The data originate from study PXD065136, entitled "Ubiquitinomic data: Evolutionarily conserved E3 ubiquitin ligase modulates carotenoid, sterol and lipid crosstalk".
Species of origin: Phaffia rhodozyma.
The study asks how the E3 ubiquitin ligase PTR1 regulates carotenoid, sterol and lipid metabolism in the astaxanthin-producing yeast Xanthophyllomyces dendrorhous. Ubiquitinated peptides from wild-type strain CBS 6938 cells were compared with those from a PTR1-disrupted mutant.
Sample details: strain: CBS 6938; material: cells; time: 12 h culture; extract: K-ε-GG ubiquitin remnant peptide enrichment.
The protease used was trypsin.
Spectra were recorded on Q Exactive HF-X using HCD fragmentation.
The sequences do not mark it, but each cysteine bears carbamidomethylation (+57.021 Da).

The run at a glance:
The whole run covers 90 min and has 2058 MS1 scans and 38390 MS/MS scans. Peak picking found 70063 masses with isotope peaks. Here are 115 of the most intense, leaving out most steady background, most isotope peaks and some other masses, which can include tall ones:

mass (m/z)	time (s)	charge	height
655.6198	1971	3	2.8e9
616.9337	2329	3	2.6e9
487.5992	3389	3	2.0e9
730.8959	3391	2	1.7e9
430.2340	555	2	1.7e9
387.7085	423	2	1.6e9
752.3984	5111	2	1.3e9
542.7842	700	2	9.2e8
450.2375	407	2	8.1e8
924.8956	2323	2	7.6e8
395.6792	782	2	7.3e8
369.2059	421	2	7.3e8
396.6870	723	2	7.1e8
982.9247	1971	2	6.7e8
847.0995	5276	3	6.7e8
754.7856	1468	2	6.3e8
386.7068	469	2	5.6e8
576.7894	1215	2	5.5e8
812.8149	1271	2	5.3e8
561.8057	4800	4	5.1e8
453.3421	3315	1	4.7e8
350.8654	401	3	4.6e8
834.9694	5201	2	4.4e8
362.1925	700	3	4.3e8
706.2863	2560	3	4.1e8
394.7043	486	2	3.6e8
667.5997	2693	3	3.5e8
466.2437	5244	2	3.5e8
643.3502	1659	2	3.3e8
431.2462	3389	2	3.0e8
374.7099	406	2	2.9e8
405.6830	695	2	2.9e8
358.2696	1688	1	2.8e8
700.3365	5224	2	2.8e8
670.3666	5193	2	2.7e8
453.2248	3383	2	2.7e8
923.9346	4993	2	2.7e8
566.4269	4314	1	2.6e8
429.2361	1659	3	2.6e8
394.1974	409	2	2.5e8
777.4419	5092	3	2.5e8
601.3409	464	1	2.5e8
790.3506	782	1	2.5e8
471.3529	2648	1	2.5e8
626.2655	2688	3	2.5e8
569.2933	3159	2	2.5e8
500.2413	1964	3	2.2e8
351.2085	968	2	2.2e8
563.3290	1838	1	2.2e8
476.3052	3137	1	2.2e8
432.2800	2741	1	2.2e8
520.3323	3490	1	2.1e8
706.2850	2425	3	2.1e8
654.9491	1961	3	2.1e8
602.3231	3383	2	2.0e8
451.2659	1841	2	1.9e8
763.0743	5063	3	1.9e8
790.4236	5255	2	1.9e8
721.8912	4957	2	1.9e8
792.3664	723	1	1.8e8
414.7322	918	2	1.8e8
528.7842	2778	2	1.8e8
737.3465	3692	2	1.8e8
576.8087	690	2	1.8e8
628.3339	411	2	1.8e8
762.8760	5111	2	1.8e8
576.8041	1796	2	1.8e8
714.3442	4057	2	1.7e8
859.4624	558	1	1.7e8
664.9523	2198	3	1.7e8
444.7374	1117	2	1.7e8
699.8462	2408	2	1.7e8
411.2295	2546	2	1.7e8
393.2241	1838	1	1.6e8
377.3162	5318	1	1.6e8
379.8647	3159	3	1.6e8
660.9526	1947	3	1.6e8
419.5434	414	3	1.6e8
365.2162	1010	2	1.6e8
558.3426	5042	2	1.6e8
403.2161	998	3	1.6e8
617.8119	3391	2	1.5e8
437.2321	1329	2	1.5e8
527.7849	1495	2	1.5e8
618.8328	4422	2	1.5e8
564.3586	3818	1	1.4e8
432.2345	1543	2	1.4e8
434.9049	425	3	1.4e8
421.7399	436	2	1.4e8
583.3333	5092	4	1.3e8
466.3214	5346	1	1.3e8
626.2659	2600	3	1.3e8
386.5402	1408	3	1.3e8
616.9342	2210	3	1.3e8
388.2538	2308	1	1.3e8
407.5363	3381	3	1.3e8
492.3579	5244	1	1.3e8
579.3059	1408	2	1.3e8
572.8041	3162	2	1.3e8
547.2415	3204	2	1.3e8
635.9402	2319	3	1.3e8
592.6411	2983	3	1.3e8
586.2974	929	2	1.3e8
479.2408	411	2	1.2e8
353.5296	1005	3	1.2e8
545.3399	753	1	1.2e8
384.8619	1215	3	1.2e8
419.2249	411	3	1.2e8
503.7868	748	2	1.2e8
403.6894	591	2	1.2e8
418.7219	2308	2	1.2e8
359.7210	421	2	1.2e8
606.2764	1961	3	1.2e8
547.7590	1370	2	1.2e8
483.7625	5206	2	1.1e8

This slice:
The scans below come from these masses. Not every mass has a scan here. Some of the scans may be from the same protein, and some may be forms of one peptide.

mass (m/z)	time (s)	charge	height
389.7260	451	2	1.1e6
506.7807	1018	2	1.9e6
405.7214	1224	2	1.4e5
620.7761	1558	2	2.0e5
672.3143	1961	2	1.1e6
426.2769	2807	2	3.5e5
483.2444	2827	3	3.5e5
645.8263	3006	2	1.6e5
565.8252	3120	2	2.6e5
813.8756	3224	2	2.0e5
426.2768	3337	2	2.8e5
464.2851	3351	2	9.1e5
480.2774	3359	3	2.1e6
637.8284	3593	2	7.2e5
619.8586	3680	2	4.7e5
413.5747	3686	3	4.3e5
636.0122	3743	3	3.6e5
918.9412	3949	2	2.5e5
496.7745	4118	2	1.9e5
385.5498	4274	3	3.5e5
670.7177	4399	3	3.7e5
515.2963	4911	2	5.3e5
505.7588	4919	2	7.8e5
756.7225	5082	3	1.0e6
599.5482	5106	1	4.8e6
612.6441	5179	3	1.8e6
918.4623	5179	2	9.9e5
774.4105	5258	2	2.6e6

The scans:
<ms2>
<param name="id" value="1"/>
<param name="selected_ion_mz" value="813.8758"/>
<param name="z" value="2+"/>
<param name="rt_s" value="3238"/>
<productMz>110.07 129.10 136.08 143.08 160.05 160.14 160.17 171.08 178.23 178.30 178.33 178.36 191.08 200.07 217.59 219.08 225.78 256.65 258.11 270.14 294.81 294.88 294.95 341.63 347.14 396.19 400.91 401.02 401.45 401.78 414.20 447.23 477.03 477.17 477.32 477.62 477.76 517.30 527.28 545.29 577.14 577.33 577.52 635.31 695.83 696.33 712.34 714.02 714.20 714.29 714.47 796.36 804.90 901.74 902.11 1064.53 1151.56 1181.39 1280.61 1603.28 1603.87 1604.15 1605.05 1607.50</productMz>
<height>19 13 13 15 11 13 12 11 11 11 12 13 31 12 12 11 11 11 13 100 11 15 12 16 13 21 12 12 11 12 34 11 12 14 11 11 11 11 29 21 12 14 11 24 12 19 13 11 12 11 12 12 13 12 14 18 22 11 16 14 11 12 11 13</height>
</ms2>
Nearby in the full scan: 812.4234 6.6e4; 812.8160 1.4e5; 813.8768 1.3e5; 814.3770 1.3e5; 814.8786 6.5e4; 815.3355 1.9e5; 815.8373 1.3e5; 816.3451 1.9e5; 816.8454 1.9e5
Ion assignments:
m/z 129.10: y1-H2O
m/z 191.08: a2
m/z 219.08: b2
m/z 347.14: b3
m/z 447.23: y3
m/z 635.31: y5
m/z 695.83: y13-H2O²⁺
m/z 696.33: y13-H2O²⁺ iso1
m/z 1064.53: y10
m/z 1151.56: y11
m/z 1280.61: y12
Shortlist: {"SMQESGGTTLSTNWK": "90%"}

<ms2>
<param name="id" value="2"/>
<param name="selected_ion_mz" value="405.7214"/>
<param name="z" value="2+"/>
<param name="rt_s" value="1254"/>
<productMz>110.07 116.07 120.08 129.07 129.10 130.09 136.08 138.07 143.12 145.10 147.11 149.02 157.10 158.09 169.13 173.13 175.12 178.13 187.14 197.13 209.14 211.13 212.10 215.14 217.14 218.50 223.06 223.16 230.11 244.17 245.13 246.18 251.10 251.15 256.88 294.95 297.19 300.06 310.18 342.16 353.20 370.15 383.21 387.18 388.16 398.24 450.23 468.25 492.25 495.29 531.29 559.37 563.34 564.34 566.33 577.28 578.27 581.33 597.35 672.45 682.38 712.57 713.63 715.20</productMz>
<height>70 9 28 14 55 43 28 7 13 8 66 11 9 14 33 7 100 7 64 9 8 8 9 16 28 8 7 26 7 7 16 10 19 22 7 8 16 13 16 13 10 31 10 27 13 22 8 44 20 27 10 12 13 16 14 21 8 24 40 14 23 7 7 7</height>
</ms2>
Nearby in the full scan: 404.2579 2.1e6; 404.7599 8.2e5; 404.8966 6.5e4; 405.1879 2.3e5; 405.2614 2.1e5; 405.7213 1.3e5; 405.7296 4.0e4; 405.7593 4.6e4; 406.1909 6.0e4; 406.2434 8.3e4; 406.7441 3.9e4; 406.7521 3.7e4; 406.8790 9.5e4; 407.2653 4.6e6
Ion assignments:
m/z 129.07: b2
m/z 129.10: y1-H2O
m/z 130.09: y1-NH3
m/z 136.08: immonium Y
m/z 147.11: y1
m/z 212.10: b3-H2O
m/z 230.11: b3
m/z 310.18: y2
m/z 450.23: y4-H2O
m/z 468.25: y4
m/z 581.33: y5
m/z 682.38: y6
Shortlist: {"GATIGTYK": "99%"}

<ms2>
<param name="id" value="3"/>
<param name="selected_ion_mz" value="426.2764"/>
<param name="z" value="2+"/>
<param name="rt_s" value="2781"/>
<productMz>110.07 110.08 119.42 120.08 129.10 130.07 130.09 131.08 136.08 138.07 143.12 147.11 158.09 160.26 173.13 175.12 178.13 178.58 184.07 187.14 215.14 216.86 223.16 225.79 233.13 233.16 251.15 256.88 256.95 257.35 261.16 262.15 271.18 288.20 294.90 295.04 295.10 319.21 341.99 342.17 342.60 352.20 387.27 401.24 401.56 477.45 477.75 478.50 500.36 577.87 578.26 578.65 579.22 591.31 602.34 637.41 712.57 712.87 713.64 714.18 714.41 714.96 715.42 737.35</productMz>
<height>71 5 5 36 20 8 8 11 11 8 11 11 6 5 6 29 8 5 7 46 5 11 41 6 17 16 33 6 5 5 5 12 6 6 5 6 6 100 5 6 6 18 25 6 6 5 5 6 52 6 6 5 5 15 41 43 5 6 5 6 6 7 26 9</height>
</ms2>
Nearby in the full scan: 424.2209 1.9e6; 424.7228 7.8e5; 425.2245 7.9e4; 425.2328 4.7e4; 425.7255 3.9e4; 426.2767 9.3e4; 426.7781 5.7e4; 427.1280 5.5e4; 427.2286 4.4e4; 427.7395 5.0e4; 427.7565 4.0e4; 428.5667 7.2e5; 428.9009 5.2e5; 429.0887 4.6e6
Ion assignments:
m/z 110.07: immonium H
m/z 158.09: y1-NH3
m/z 175.12: y1
m/z 187.14: a2
m/z 215.14: b2
m/z 223.16: internal-LH-CO
m/z 251.15: internal-LH
m/z 271.18: y2-NH3
m/z 288.20: y2
m/z 319.21: y5²⁺
m/z 352.20: b3
m/z 500.36: y4
m/z 637.41: y5
Shortlist: {"TLHVLLR": "85%"}

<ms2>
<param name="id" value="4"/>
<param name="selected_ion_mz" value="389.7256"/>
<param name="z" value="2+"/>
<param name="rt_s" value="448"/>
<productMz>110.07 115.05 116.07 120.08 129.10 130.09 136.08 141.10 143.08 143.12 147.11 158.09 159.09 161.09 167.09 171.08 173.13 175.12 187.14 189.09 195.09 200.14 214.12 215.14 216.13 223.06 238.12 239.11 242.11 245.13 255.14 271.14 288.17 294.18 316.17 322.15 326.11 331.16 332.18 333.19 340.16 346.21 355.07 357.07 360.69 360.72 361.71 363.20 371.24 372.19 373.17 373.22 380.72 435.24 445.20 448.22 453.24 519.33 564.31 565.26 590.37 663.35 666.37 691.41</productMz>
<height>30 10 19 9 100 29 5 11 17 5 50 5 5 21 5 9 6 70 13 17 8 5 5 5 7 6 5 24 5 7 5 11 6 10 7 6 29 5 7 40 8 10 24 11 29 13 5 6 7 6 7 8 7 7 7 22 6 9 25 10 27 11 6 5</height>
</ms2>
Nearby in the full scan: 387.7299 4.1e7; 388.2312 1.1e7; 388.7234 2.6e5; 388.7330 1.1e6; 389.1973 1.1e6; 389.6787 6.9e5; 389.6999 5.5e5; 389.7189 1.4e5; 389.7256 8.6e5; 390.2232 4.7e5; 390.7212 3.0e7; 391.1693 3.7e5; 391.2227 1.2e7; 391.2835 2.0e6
Ion assignments:
m/z 120.08: immonium F
m/z 129.10: y1-H2O
m/z 130.09: y1-NH3
m/z 147.11: y1
m/z 161.09: a2
m/z 171.08: b2-H2O
m/z 189.09: b2
m/z 242.11: b3-H2O
m/z 294.18: y2
m/z 346.21: y6²⁺
m/z 373.22: y3-H2O
m/z 380.72: parent-H2O²⁺
m/z 519.33: y4
m/z 590.37: y5
m/z 691.41: y6
Shortlist: {"STAKPFK": "85%"}

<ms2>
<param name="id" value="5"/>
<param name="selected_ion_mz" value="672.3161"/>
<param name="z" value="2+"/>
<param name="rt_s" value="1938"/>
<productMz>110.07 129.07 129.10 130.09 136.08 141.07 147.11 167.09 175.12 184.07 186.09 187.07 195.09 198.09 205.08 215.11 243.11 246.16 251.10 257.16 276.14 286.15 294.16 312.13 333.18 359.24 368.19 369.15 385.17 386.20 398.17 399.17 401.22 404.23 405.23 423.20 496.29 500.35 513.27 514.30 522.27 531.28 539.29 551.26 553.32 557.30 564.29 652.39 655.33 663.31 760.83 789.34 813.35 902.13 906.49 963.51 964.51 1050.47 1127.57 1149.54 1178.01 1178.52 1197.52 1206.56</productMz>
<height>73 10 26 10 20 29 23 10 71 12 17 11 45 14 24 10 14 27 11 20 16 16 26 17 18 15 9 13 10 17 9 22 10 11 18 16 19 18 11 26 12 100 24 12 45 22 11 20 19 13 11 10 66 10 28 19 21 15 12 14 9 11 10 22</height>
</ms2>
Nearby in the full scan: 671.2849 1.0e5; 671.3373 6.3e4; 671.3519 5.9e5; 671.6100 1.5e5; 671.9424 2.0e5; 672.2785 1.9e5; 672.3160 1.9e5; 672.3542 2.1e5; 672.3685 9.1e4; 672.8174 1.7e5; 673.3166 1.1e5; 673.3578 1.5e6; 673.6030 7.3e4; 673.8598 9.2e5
Ion assignments:
m/z 110.07: immonium H
m/z 129.10: y1-H2O
m/z 130.09: y1-NH3
m/z 147.11: y1
m/z 167.09: a2
m/z 195.09: b2
m/z 276.14: b3-H2O
m/z 294.16: b3
m/z 333.18: y3
m/z 385.17: internal-PTGE
m/z 398.17: b7-H2O²⁺
m/z 423.20: b4
m/z 513.27: y5-H2O
m/z 531.28: y5
m/z 551.26: b5
m/z 663.31: parent-H2O²⁺
m/z 813.35: b7
m/z 1050.47: y9
m/z 1149.54: y10
m/z 1197.52: b11
m/z 1206.56: y11
Shortlist: {"HGVEQFDPTGEK": "99%"}

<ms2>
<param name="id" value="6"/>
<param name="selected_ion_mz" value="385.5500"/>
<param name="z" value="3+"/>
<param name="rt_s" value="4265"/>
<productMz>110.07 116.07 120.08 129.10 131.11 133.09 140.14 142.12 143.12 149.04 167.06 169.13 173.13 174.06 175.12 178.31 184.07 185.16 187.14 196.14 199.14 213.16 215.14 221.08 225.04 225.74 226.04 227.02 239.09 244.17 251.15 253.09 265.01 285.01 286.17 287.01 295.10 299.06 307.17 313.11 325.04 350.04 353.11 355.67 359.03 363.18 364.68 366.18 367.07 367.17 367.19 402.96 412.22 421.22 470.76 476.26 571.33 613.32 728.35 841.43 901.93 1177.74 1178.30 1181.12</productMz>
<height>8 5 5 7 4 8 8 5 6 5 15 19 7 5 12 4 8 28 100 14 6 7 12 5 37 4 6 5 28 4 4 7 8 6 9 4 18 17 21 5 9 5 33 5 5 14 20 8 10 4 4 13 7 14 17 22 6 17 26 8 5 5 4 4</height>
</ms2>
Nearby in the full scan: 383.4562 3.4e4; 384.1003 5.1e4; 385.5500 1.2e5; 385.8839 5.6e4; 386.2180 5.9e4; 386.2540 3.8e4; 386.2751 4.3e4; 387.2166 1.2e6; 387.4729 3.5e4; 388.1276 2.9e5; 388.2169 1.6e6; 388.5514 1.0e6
Ion assignments:
m/z 110.07: immonium H
m/z 175.12: y1
m/z 185.16: internal-LV-CO
m/z 187.14: a2
m/z 213.16: internal-LV
m/z 215.14: b2
m/z 251.15: internal-HL
m/z 253.09: internal-DH
m/z 307.17: y5²⁺
m/z 355.67: y6-H2O²⁺
m/z 363.18: y3
m/z 364.68: y6²⁺
m/z 366.18: internal-IDH
m/z 412.22: y7-H2O²⁺
m/z 421.22: y7²⁺
m/z 470.76: y8²⁺
m/z 476.26: y4
m/z 613.32: y5
m/z 728.35: y6
m/z 841.43: y7
Shortlist: {"TLVIDHLMGR": "99%"}

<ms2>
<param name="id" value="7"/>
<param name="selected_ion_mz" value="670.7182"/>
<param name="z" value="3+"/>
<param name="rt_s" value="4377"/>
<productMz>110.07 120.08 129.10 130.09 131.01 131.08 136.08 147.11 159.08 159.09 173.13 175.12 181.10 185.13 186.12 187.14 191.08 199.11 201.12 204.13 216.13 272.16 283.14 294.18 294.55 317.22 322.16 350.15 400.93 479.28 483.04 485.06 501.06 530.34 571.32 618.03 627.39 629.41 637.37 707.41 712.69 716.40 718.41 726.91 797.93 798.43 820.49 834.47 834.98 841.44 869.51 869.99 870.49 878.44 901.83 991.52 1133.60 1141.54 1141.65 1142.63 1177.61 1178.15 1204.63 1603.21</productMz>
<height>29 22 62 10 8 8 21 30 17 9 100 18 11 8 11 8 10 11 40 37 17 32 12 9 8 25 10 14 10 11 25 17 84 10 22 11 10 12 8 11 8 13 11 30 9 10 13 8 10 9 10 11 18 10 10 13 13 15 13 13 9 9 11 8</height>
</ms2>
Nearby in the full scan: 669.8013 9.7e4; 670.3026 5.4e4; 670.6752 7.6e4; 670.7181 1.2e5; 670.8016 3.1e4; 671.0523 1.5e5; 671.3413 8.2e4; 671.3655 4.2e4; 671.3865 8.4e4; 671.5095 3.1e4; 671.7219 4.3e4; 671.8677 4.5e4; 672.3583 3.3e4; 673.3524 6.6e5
Ion assignments:
m/z 110.07: immonium H
m/z 129.10: y1-H2O
m/z 130.09: y1-NH3
m/z 131.08: a2
m/z 136.08: immonium Y
m/z 147.11: y1
m/z 159.08: b2
m/z 186.12: y2-H2O
m/z 204.13: y2
m/z 272.16: b3
m/z 317.22: y3
m/z 479.28: y8²⁺
m/z 571.32: y10²⁺
m/z 618.03: y17³⁺
m/z 637.37: b7-H2O
m/z 707.41: y6
m/z 716.40: b14²⁺
m/z 718.41: y13-NH3²⁺
m/z 726.91: y13²⁺
m/z 797.93: b15²⁺
m/z 798.43: b15²⁺ iso1
m/z 820.49: y7
m/z 834.47: y15²⁺
m/z 834.98: y15²⁺ iso1
m/z 869.51: b9
m/z 869.99: y16²⁺
m/z 870.49: y16²⁺ iso1
m/z 1141.65: y10
Shortlist: {"TGLASKPTLPSHLQYVLGK": "99%"}

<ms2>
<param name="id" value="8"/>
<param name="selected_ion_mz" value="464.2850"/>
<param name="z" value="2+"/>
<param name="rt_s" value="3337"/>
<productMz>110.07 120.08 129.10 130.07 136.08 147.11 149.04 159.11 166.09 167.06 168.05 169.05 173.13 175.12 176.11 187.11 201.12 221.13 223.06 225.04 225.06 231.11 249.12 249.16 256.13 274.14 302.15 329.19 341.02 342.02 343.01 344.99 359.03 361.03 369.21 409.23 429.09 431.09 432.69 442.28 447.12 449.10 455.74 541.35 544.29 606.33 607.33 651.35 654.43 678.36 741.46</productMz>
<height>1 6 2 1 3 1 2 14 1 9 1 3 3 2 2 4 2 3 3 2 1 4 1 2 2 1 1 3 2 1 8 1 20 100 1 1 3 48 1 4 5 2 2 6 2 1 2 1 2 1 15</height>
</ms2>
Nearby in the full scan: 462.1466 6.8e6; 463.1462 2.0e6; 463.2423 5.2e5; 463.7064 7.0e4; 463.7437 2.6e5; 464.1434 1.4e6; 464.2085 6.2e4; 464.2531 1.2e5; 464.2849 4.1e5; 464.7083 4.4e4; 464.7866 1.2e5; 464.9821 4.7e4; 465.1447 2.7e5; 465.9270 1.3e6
Ion assignments:
m/z 159.11: a2
m/z 175.12: y1
m/z 187.11: b2
m/z 256.13: b3-H2O
m/z 274.14: b3
m/z 329.19: y3
m/z 369.21: b4-H2O
m/z 442.28: y4
m/z 541.35: y5
m/z 654.43: y6
m/z 741.46: y7
Shortlist: {"SVSIVLGPR": "99%"}

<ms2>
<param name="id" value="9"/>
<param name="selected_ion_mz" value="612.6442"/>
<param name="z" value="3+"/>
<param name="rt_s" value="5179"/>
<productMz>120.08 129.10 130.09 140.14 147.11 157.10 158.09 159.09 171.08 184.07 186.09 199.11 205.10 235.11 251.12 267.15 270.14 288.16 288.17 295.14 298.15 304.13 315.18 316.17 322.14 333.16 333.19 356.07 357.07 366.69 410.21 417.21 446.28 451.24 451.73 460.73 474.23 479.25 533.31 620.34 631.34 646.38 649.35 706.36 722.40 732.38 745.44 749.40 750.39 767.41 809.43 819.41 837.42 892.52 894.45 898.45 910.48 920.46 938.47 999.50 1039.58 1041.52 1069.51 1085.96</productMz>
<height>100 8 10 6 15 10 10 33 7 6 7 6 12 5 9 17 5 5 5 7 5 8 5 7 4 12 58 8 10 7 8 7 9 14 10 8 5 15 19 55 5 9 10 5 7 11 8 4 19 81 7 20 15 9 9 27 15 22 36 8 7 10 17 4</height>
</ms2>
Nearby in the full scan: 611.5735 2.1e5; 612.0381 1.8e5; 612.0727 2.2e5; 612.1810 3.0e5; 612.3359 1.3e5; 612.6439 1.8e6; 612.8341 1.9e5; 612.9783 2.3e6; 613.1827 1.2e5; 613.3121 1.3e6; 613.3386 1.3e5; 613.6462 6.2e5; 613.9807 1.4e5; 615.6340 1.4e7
Ion assignments:
m/z 120.08: immonium F
m/z 129.10: y1-H2O
m/z 130.09: y1-NH3
m/z 147.11: y1
m/z 159.09: immonium W
m/z 199.11: internal-PT
m/z 235.11: internal-FS
m/z 267.15: a2
m/z 270.14: internal-SSL-H2O
m/z 288.16: internal-SSL
m/z 295.14: b2
m/z 304.13: internal-FSS-H2O
m/z 315.18: y2-H2O
m/z 316.17: y2-NH3
m/z 322.14: internal-FSS
m/z 333.19: y2
m/z 366.69: b6-H2O²⁺
m/z 410.21: b7-H2O²⁺
m/z 446.28: y3
m/z 451.24: b3
m/z 460.73: b8-H2O²⁺
m/z 474.23: internal-SSLW
m/z 533.31: y4
m/z 620.34: y5
m/z 631.34: b5-H2O
m/z 649.35: b5
m/z 722.40: a6
m/z 732.38: b6-H2O
m/z 749.40: y6-H2O
m/z 750.39: b6
m/z 767.41: y6
m/z 809.43: a7
m/z 819.41: b7-H2O
m/z 837.42: b7
m/z 898.45: y7
m/z 910.48: a8
m/z 920.46: b8-H2O
m/z 938.47: b8
m/z 999.50: y8
m/z 1041.52: a9
m/z 1069.51: b9
Shortlist: {"FFRPTTSTMFSSLWK": "99%"}

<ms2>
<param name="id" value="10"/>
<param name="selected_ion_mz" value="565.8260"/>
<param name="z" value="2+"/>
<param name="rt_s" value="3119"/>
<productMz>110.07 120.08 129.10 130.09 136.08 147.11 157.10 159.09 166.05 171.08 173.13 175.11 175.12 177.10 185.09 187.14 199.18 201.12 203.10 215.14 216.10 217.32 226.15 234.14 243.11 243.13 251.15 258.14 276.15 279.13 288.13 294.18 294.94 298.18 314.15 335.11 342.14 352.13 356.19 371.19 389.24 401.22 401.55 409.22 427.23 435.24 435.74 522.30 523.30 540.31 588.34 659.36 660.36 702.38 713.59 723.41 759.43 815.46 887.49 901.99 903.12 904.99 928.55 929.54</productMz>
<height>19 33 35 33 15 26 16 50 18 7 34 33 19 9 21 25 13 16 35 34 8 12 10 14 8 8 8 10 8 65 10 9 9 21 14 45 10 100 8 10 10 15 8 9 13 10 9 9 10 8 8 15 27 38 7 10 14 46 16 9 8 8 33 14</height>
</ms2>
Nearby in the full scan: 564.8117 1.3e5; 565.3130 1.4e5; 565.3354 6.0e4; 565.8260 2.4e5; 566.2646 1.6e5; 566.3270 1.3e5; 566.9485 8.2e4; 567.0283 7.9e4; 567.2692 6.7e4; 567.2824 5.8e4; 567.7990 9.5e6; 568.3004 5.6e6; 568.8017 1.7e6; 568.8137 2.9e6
Ion assignments:
m/z 129.10: y1-H2O
m/z 130.09: y1-NH3
m/z 147.11: y1
m/z 175.11: a2
m/z 185.09: b2-H2O
m/z 203.10: b2
m/z 258.14: y2-H2O
m/z 276.15: y2
m/z 298.18: b3-H2O
m/z 314.15: internal-NQA
m/z 356.19: internal-LNQ
m/z 389.24: y3
m/z 427.23: internal-LNQA
m/z 588.34: y5
m/z 702.38: y6
m/z 815.46: y7
m/z 928.55: y8
Shortlist: {"TTILNQAIEK": "99%"}

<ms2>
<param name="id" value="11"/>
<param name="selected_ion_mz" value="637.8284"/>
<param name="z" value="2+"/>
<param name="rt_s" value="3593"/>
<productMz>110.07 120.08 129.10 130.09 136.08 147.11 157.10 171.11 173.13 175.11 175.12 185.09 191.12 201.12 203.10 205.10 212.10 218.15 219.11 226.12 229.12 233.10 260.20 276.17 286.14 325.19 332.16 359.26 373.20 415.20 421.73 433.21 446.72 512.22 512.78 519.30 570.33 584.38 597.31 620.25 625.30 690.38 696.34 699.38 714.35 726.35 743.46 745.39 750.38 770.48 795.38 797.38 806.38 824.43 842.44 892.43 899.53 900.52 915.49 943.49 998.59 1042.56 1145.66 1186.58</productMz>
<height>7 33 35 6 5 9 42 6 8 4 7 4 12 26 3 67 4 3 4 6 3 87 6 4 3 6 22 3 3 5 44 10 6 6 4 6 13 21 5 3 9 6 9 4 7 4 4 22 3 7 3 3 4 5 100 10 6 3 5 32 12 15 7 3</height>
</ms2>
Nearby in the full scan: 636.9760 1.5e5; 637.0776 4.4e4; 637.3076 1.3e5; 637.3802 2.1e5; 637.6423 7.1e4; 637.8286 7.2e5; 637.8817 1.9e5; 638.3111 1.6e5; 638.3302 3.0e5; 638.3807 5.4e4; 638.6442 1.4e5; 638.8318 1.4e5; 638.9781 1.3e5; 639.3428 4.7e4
Ion assignments:
m/z 129.10: y1-H2O
m/z 130.09: y1-NH3
m/z 147.11: y1
m/z 201.12: y2-NH3
m/z 205.10: a2
m/z 218.15: y2
m/z 233.10: b2
m/z 332.16: b3
m/z 373.20: y7²⁺
m/z 415.20: b4-H2O
m/z 421.73: y8²⁺
m/z 433.21: b4
m/z 512.22: internal-PPEGM
m/z 512.78: y10-H2O²⁺
m/z 519.30: y5
m/z 625.30: internal-PPEGMI
m/z 745.39: y7
m/z 824.43: y8-H2O
m/z 842.44: y8
m/z 943.49: y9
m/z 1042.56: y10
Shortlist: {"TMVTPPEGMIAK": "99%"}
Probably mixed in: KFVESVPQVLK/2 at m/z 637.38, with y2 260.20, b2 276.17, y3 359.26, y5 584.38, b6 690.38, y7 770.48, b8 915.49, y9 998.59, y10 1145.66

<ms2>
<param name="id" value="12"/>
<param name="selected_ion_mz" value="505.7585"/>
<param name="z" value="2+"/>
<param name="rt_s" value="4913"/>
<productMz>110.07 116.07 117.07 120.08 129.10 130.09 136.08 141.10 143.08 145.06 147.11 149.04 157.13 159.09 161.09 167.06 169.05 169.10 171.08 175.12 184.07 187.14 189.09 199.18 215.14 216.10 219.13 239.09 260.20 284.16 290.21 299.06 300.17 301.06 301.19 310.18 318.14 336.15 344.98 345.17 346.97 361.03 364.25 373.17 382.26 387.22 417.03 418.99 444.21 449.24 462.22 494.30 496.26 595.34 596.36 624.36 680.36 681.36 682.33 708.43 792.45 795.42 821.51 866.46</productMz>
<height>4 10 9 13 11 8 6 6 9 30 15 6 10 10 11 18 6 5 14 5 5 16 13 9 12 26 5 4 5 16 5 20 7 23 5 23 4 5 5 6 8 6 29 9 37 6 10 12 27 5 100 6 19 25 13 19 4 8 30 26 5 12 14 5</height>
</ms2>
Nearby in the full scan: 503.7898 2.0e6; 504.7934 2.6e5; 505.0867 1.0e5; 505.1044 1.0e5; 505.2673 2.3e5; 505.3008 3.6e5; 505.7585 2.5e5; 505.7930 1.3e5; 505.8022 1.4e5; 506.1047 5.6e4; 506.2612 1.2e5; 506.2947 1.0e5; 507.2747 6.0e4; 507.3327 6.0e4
Ion assignments:
m/z 117.07: a2
m/z 129.10: y1-H2O
m/z 130.09: y1-NH3
m/z 136.08: immonium Y
m/z 145.06: b2
m/z 147.11: y1
m/z 159.09: immonium W
m/z 216.10: b3
m/z 310.18: y2
m/z 496.26: y3
m/z 682.33: y4
m/z 795.42: y5
m/z 866.46: y6
Shortlist: {"SGAIWWYK": "99%"}

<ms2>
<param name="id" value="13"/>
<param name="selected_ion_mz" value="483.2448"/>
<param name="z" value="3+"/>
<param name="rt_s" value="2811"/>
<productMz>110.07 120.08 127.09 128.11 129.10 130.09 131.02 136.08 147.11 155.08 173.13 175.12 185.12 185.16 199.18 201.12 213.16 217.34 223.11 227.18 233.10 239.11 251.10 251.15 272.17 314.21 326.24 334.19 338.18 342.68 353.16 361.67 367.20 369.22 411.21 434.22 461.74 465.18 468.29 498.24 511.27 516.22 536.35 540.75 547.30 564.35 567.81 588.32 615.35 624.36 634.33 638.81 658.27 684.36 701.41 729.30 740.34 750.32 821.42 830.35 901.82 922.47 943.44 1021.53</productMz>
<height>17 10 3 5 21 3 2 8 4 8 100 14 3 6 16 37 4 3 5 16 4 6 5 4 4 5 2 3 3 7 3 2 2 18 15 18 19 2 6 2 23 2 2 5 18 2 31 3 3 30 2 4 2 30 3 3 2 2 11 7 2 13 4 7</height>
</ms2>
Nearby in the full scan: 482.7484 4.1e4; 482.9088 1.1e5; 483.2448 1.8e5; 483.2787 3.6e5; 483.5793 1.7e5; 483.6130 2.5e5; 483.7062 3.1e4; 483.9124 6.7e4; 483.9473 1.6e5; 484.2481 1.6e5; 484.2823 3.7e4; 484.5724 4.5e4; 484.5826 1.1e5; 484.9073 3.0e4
Ion assignments: none made
Shortlist: no reliable match
Part of the spectrum fits: TVILVTHHIGMAR/3 at m/z 483.28, with y1 175.12, b2 201.12, b3 314.21, y4 434.22, y5 547.30, y6 684.36, y7 821.42, y8 922.47, y9 1021.53

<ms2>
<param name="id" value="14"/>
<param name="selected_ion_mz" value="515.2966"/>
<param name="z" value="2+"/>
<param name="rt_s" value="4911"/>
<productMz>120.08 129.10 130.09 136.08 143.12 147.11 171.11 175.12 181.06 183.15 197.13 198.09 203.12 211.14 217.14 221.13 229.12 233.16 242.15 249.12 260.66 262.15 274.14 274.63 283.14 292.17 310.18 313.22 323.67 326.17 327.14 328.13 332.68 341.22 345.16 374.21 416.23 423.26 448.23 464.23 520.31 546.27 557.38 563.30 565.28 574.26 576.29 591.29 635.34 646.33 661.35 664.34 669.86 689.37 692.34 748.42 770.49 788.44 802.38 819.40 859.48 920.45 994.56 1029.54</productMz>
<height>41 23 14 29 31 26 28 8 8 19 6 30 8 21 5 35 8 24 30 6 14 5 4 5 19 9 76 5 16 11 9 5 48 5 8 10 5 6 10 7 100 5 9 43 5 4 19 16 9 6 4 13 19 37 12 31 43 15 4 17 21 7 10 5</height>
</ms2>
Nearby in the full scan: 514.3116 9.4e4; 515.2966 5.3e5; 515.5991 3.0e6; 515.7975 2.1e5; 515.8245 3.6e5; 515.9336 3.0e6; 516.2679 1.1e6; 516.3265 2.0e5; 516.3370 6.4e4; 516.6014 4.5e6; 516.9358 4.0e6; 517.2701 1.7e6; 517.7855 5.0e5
Ion assignments:
m/z 143.12: a2
m/z 171.11: b2
m/z 175.12: y1
m/z 242.15: b3
m/z 262.15: y2
m/z 313.22: a4
m/z 341.22: b4
m/z 448.23: y3
m/z 576.29: y4
m/z 689.37: y5
m/z 788.44: y6
m/z 859.48: y7
Shortlist: {"GLAVLQWSR": "99%"}

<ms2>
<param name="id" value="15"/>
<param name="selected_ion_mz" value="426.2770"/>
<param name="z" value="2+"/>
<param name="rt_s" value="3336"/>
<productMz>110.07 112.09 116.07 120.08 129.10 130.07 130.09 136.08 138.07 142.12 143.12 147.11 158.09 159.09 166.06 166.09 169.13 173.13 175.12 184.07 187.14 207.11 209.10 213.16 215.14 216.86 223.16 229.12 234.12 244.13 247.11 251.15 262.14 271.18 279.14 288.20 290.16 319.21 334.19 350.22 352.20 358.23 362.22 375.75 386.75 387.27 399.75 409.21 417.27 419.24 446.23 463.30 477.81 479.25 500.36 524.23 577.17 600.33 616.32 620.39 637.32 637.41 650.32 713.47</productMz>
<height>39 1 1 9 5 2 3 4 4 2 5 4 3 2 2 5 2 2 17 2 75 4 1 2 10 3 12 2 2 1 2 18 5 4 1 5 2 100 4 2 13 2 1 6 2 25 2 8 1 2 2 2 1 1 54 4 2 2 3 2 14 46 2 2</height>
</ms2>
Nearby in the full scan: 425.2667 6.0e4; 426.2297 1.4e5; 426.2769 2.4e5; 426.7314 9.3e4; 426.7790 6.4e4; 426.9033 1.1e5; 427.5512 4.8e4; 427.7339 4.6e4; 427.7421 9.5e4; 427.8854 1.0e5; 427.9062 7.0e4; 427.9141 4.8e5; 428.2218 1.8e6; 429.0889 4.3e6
Same precursor as scan 3, but 9 min later. The peaks in common include that scan's b2, b3, y1, y2, y4, y5 and y5²⁺.
Ion assignments:
m/z 110.07: immonium H
m/z 112.09: immonium R-NH3
m/z 158.09: y1-NH3
m/z 175.12: y1
m/z 187.14: a2
m/z 213.16: internal-VL
m/z 215.14: b2
m/z 223.16: internal-LH-CO
m/z 251.15: internal-LH
m/z 271.18: y2-NH3
m/z 288.20: y2
m/z 319.21: y5²⁺
m/z 334.19: b3-H2O
m/z 350.22: internal-LHV
m/z 352.20: b3
m/z 375.75: y6²⁺
m/z 417.27: parent-H2O²⁺
m/z 463.30: internal-LHVL
m/z 500.36: y4
m/z 620.39: y5-NH3
m/z 637.41: y5
Shortlist: {"TLHVLLR": "95%"}

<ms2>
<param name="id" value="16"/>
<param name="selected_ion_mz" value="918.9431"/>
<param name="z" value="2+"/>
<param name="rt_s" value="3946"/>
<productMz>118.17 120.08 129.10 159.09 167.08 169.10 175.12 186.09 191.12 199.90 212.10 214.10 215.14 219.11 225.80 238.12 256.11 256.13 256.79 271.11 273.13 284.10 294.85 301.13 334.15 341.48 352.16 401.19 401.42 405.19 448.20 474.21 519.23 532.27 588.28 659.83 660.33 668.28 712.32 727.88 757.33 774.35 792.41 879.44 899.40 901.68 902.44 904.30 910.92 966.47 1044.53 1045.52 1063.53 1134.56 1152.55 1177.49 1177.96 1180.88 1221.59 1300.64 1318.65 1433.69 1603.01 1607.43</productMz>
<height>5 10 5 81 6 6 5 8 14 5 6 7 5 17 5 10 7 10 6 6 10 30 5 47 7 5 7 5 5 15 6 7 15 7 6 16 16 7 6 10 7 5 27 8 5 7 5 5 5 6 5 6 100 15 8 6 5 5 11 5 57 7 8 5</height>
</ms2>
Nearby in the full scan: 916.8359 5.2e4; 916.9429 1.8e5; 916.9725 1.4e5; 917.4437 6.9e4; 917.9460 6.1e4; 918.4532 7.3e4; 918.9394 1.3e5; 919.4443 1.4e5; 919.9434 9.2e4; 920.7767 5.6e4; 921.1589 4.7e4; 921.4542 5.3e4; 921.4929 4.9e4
Ion assignments: none made
Shortlist: no reliable match

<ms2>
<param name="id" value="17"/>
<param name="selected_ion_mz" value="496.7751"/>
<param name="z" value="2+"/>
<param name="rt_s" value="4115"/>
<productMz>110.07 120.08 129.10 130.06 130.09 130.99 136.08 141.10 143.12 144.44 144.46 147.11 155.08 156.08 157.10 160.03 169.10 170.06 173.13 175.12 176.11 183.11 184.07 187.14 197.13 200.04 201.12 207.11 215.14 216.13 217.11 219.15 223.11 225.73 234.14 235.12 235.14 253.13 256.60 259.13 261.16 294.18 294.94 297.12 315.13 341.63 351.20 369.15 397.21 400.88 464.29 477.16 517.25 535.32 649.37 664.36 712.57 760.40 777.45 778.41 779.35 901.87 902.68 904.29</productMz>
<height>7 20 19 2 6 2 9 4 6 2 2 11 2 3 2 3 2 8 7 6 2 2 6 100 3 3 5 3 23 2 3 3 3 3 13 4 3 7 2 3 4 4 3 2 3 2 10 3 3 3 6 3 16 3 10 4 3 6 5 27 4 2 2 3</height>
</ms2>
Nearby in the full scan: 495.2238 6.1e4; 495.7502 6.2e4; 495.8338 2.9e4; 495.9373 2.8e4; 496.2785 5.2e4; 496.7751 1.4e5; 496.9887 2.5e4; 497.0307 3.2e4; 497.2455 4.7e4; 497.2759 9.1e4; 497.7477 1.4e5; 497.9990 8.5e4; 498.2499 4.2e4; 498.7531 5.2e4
Ion assignments:
m/z 120.08: immonium F
m/z 129.10: y1-H2O
m/z 130.09: y1-NH3
m/z 147.11: y1
m/z 187.14: a2
m/z 197.13: b2-H2O
m/z 215.14: b2
m/z 294.18: y2
m/z 297.12: internal-ENA-H2O
m/z 315.13: internal-ENA
m/z 351.20: y3
m/z 464.29: y4
m/z 535.32: y5
m/z 649.37: y6
m/z 760.40: y7-H2O
m/z 778.41: y7
Shortlist: {"TLENALGFK": "99%"}

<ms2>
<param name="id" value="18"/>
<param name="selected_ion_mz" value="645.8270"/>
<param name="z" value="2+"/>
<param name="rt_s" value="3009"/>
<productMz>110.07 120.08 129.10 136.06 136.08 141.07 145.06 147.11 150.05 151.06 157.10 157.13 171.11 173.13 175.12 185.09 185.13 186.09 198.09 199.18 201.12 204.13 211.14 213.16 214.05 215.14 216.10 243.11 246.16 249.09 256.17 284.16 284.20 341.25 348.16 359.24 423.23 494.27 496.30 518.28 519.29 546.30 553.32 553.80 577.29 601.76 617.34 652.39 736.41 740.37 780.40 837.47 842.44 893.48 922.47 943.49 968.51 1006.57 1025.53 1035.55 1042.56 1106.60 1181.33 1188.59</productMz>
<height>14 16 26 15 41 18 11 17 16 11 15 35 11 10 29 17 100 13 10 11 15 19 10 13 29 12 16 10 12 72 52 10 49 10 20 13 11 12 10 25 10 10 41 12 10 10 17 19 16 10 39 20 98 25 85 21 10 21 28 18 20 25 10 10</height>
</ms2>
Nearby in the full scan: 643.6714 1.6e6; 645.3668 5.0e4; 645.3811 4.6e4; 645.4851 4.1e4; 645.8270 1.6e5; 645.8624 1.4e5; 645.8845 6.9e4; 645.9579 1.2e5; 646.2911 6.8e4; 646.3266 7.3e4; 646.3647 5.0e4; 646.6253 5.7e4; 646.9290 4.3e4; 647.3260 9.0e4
Compared with scan 11, this peptide measures about 16.00 Da heavier. Shared peaks include scan 11's y1, y5, y8, y9 and y10. Shifted by that mass: that scan's b2 to 249.09, b3 to 348.16.
Ion assignments:
m/z 129.10: y1-H2O
m/z 147.11: y1
m/z 185.09: b2-CH4SO
m/z 201.12: y2-NH3
m/z 249.09: b2
m/z 284.16: b3-CH4SO
m/z 348.16: b3
m/z 519.29: y5
m/z 842.44: y8
m/z 943.49: y9
m/z 1025.53: y10-NH3
m/z 1042.56: y10
Shortlist: {"TM[+15.9949]VTPPEGMIAK": "90%"}

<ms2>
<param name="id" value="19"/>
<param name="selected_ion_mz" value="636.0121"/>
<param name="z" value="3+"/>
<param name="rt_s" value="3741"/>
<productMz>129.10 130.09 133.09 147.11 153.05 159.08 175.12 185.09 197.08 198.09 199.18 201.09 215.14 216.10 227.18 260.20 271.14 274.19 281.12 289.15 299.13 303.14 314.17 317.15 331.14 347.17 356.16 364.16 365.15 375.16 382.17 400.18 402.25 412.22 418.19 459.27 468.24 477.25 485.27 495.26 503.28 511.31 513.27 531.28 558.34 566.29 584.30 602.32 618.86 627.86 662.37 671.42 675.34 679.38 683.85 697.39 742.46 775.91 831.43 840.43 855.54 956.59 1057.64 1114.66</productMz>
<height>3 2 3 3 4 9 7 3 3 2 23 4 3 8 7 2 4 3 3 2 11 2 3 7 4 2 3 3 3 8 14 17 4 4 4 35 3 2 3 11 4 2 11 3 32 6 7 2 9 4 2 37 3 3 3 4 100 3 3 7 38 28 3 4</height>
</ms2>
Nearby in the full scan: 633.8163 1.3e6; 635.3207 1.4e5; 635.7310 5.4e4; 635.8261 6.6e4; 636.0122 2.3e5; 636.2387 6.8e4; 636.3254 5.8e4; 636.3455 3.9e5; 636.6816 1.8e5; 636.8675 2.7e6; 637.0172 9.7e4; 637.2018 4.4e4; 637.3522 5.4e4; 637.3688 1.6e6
Ion assignments: none made
Shortlist: not identified
Part of the spectrum fits: TGGTTIALVGQVR/2 at m/z 636.87, with b2 159.08, y1 175.12, b3 216.10, y2 274.19, b4 317.15, y3 402.25, b5 418.19, y4 459.27, b6 531.28, y5 558.34, b7 602.32, y6 671.42, y7 742.46, y8 855.54, y9 956.59, y10 1057.64, y11 1114.66

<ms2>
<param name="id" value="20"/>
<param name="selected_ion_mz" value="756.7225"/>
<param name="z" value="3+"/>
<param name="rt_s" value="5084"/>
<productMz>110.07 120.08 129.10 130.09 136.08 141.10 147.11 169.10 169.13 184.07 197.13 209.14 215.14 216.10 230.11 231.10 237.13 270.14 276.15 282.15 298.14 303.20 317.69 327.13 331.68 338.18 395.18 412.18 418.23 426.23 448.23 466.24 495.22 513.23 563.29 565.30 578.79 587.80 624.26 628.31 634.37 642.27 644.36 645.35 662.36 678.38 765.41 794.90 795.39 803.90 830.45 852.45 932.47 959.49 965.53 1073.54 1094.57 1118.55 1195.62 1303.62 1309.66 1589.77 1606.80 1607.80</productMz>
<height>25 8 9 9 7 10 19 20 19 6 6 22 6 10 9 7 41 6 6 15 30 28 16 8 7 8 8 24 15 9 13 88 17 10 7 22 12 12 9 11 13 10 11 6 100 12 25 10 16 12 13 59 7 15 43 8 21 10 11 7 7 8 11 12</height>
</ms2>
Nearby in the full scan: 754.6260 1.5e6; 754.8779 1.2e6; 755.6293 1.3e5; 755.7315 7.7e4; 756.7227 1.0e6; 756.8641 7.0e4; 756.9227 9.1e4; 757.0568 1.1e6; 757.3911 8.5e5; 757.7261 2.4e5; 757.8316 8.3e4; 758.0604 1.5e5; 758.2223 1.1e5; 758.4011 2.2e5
Ion assignments:
m/z 110.07: immonium H
m/z 120.08: immonium F
m/z 129.10: y1-H2O
m/z 130.09: y1-NH3
m/z 141.10: internal-PA-CO
m/z 147.11: y1
m/z 169.10: internal-PA
m/z 169.13: internal-PV-CO
m/z 197.13: internal-PV
m/z 209.14: a2
m/z 216.10: internal-NT
m/z 230.11: internal-TQ
m/z 231.10: internal-TE
m/z 237.13: b2
m/z 282.15: b5²⁺
m/z 298.14: internal-PAE
m/z 303.20: y3
m/z 331.68: b6²⁺
m/z 338.18: b3
m/z 412.18: internal-PAEN
m/z 418.23: y4
m/z 426.23: internal-VTQP
m/z 448.23: b4-H2O
m/z 466.24: b4
m/z 513.23: internal-PAENT
m/z 563.29: b5
m/z 565.30: y5
m/z 578.79: b11-H2O²⁺
m/z 587.80: b11²⁺
m/z 634.37: a6
m/z 642.27: internal-PAENTE
m/z 644.36: b6-H2O
m/z 662.36: b6
m/z 678.38: y6
m/z 765.41: y7
m/z 794.90: y15-H2O²⁺
m/z 795.39: y15-NH3²⁺
m/z 803.90: y15²⁺
m/z 830.45: b8
m/z 852.45: y8
m/z 959.49: b9
m/z 965.53: y9
m/z 1073.54: b10
m/z 1094.57: y10
m/z 1195.62: y11
m/z 1303.62: b12
m/z 1309.66: y12
m/z 1589.77: y15-NH3
m/z 1606.80: y15
m/z 1607.80: y15 iso1
Shortlist: {"HVTQPVPAENTELSSLFDGVK": "99%"}

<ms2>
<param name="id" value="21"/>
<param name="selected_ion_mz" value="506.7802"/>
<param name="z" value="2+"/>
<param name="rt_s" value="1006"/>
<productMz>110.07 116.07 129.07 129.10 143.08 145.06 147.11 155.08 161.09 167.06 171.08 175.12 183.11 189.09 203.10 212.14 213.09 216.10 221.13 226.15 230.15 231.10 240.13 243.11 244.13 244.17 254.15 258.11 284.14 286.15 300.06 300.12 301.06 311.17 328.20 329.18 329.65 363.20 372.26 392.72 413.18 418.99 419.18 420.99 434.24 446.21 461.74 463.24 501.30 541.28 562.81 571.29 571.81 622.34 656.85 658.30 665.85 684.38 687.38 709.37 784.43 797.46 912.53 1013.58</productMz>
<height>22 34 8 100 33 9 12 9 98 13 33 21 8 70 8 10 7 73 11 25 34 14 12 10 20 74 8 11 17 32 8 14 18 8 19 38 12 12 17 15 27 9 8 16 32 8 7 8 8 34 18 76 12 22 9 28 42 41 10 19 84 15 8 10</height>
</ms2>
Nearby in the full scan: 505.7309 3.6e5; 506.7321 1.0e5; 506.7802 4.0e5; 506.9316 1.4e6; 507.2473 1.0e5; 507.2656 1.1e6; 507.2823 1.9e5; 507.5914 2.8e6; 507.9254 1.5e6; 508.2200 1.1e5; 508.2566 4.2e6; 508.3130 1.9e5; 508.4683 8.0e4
Ion assignments:
m/z 110.07: immonium H
m/z 175.12: y1
m/z 216.10: b2
m/z 286.15: y5²⁺
m/z 311.17: b3-H2O
m/z 329.18: b3
m/z 363.20: y3
m/z 434.24: y4
m/z 571.29: y5
m/z 684.38: y6
m/z 797.46: y7
Shortlist: {"TNLIHASTR": "99%"}
Probably mixed in: TSSTETKPWEKPK/3 at m/z 506.93, with y1 147.11, b2 189.09, y2 244.17, y3 372.26, y4 501.30, y5 687.38, y6 784.43, y7 912.53, y8 1013.58

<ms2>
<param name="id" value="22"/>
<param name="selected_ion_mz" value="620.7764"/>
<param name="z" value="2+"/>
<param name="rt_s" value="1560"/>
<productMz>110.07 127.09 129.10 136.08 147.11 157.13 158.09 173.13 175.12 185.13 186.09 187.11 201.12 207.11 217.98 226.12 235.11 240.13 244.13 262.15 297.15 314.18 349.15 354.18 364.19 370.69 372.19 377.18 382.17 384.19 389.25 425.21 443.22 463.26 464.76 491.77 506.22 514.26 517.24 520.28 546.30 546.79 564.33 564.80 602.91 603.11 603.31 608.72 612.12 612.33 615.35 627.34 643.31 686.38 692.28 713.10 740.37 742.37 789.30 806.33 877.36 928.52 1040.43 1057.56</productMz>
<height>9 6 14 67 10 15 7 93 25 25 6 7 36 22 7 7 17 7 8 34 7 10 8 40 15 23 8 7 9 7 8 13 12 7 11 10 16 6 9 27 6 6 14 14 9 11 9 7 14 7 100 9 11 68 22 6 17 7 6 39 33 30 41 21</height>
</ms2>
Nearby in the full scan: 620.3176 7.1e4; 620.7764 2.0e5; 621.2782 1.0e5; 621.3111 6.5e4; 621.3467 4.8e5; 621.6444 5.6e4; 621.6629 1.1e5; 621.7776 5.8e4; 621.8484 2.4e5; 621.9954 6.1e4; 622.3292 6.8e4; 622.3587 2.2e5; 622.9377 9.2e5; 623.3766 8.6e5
Ion assignments:
m/z 136.08: immonium Y
m/z 158.09: y1-NH3
m/z 173.13: a2
m/z 175.12: y1
m/z 201.12: b2
m/z 262.15: y2
m/z 349.15: internal-YAN
m/z 364.19: b3
m/z 377.18: y3
m/z 506.22: y4
m/z 692.28: y6
m/z 789.30: y7-NH3
m/z 806.33: y7
m/z 877.36: y8
m/z 1040.43: y9
Shortlist: {"SIYANADEDSR": "99%"}

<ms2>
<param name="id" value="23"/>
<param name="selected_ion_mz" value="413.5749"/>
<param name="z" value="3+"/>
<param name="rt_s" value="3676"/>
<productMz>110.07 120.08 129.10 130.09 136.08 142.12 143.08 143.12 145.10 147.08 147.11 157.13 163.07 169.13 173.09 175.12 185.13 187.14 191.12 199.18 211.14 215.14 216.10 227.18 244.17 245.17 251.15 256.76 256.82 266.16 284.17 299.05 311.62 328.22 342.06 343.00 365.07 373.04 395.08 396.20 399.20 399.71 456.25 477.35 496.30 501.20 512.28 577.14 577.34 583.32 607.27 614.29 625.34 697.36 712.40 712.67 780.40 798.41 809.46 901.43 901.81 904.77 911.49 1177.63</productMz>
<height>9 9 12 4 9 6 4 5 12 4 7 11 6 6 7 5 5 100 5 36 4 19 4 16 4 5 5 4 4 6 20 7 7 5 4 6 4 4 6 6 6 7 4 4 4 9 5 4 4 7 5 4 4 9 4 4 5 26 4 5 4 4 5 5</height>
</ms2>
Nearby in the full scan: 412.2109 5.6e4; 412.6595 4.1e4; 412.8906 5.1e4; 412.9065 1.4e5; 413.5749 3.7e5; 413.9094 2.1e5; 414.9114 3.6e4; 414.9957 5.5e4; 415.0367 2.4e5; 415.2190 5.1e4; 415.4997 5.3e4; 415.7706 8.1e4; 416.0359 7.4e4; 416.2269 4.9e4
Ion assignments:
m/z 110.07: immonium H
m/z 129.10: y1-H2O
m/z 130.09: y1-NH3
m/z 147.11: y1
m/z 157.13: internal-AL-CO
m/z 185.13: internal-AL
m/z 187.14: a2
m/z 199.18: internal-IL-CO
m/z 215.14: b2
m/z 216.10: internal-TN
m/z 227.18: internal-IL
m/z 266.16: y2-H2O
m/z 284.17: y2
m/z 328.22: b3
m/z 399.20: y3
m/z 399.71: y7²⁺
m/z 456.25: y8²⁺
m/z 512.28: y4
m/z 583.32: y5
m/z 697.36: y6
m/z 780.40: y7-H2O
m/z 798.41: y7
m/z 911.49: y8
Shortlist: {"TILLTNALDHK": "99%"}

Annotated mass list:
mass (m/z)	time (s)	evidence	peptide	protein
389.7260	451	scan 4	STAKPFK	Beta-lactamase-like (A0A0F7SEM7)
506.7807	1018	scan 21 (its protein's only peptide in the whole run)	TNLIHASTR	Histone H3 (Lys4) methyltransferase complex and RNA cleavage factor II complex, subunit SWD2 (A0A0F7SU95) (rests on one peptide)
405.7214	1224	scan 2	GATIGTYK	Beta-lactamase-like (A0A0F7SEM7)
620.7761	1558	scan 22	SIYANADEDSR	Suppressor of G2 allele of skp1 (A0A0F7SSI3)
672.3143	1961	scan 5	HGVEQFDPTGEK	GrpE protein homolog (A0A0F7SGI2)
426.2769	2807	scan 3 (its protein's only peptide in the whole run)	TLHVLLR	Uncharacterized protein (A0A0F7SM18) (rests on one peptide)
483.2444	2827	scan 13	unlabelled	-
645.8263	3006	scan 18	TM[+15.9949]VTPPEGMIAK	Suppressor of G2 allele of skp1 (A0A0F7SSI3)
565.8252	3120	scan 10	TTILNQAIEK	Origin recognition complex, subunit 4 (A0A0F7SSM2)
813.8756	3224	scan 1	SMQESGGTTLSTNWK	Suppressor of G2 allele of skp1 (A0A0F7SSI3)
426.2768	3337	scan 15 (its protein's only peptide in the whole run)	TLHVLLR	Uncharacterized protein (A0A0F7SM18) (rests on one peptide)
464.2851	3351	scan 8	SVSIVLGPR	Beta-lactamase-like (A0A0F7SEM7)
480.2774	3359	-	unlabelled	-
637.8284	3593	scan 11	TMVTPPEGMIAK	Suppressor of G2 allele of skp1 (A0A0F7SSI3)
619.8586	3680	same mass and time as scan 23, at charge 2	TILLTNALDHK	MED17
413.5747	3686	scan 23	TILLTNALDHK	MED17
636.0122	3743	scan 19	unlabelled	-
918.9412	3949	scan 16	unlabelled	-
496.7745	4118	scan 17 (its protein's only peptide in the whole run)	TLENALGFK	Kinetochore protein SPC25 (A0A0F7ST96) (rests on one peptide)
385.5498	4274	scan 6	TLVIDHLMGR	Origin recognition complex, subunit 4 (A0A0F7SSM2)
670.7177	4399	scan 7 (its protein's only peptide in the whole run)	TGLASKPTLPSHLQYVLGK	Uncharacterized protein (A0A0F7SVD8) (rests on one peptide)
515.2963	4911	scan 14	GLAVLQWSR	MED17
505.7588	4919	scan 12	SGAIWWYK	Abc1-domain-containing protein (A0A0F7SGB9)
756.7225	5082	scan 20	HVTQPVPAENTELSSLFDGVK	GrpE protein homolog (A0A0F7SGI2)
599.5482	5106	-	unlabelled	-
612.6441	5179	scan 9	FFRPTTSTMFSSLWK	Abc1-domain-containing protein (A0A0F7SGB9)
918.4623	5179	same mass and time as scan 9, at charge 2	FFRPTTSTMFSSLWK	Abc1-domain-containing protein (A0A0F7SGB9)
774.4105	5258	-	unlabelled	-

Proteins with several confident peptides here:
- Scans 1, 11, 18 and 22: 3 peptides of Suppressor of G2 allele of skp1 (A0A0F7SSI3, Phaffia rhodozyma). These scans cover residues 151-161, 167-181 and 188-199 of its 203 residues.
- Scans 2, 4 and 8: 3 peptides of Beta-lactamase-like (A0A0F7SEM7, Phaffia rhodozyma). These scans cover residues 24-30, 138-146 and 241-248 of its 369 residues.
- Scans 5 and 20: 2 peptides of GrpE protein homolog (A0A0F7SGI2, Phaffia rhodozyma). These scans cover residues 162-182 and 195-206 of its 253 residues.
- Scans 6 and 10: 2 peptides of Origin recognition complex, subunit 4 (A0A0F7SSM2, Phaffia rhodozyma). These scans cover residues 395-404 and 461-470 of its 888 residues.
- Scans 9 and 12: 2 peptides of Abc1-domain-containing protein (A0A0F7SGB9, Phaffia rhodozyma). These scans cover residues 171-178 and 453-467 of its 709 residues.
- Scans 14 and 23: 2 peptides of Mediator of RNA polymerase II transcription subunit 17 (MED17, A0A0F7SUD2, Phaffia rhodozyma). These scans cover residues 603-611 and 637-647 of its 679 residues.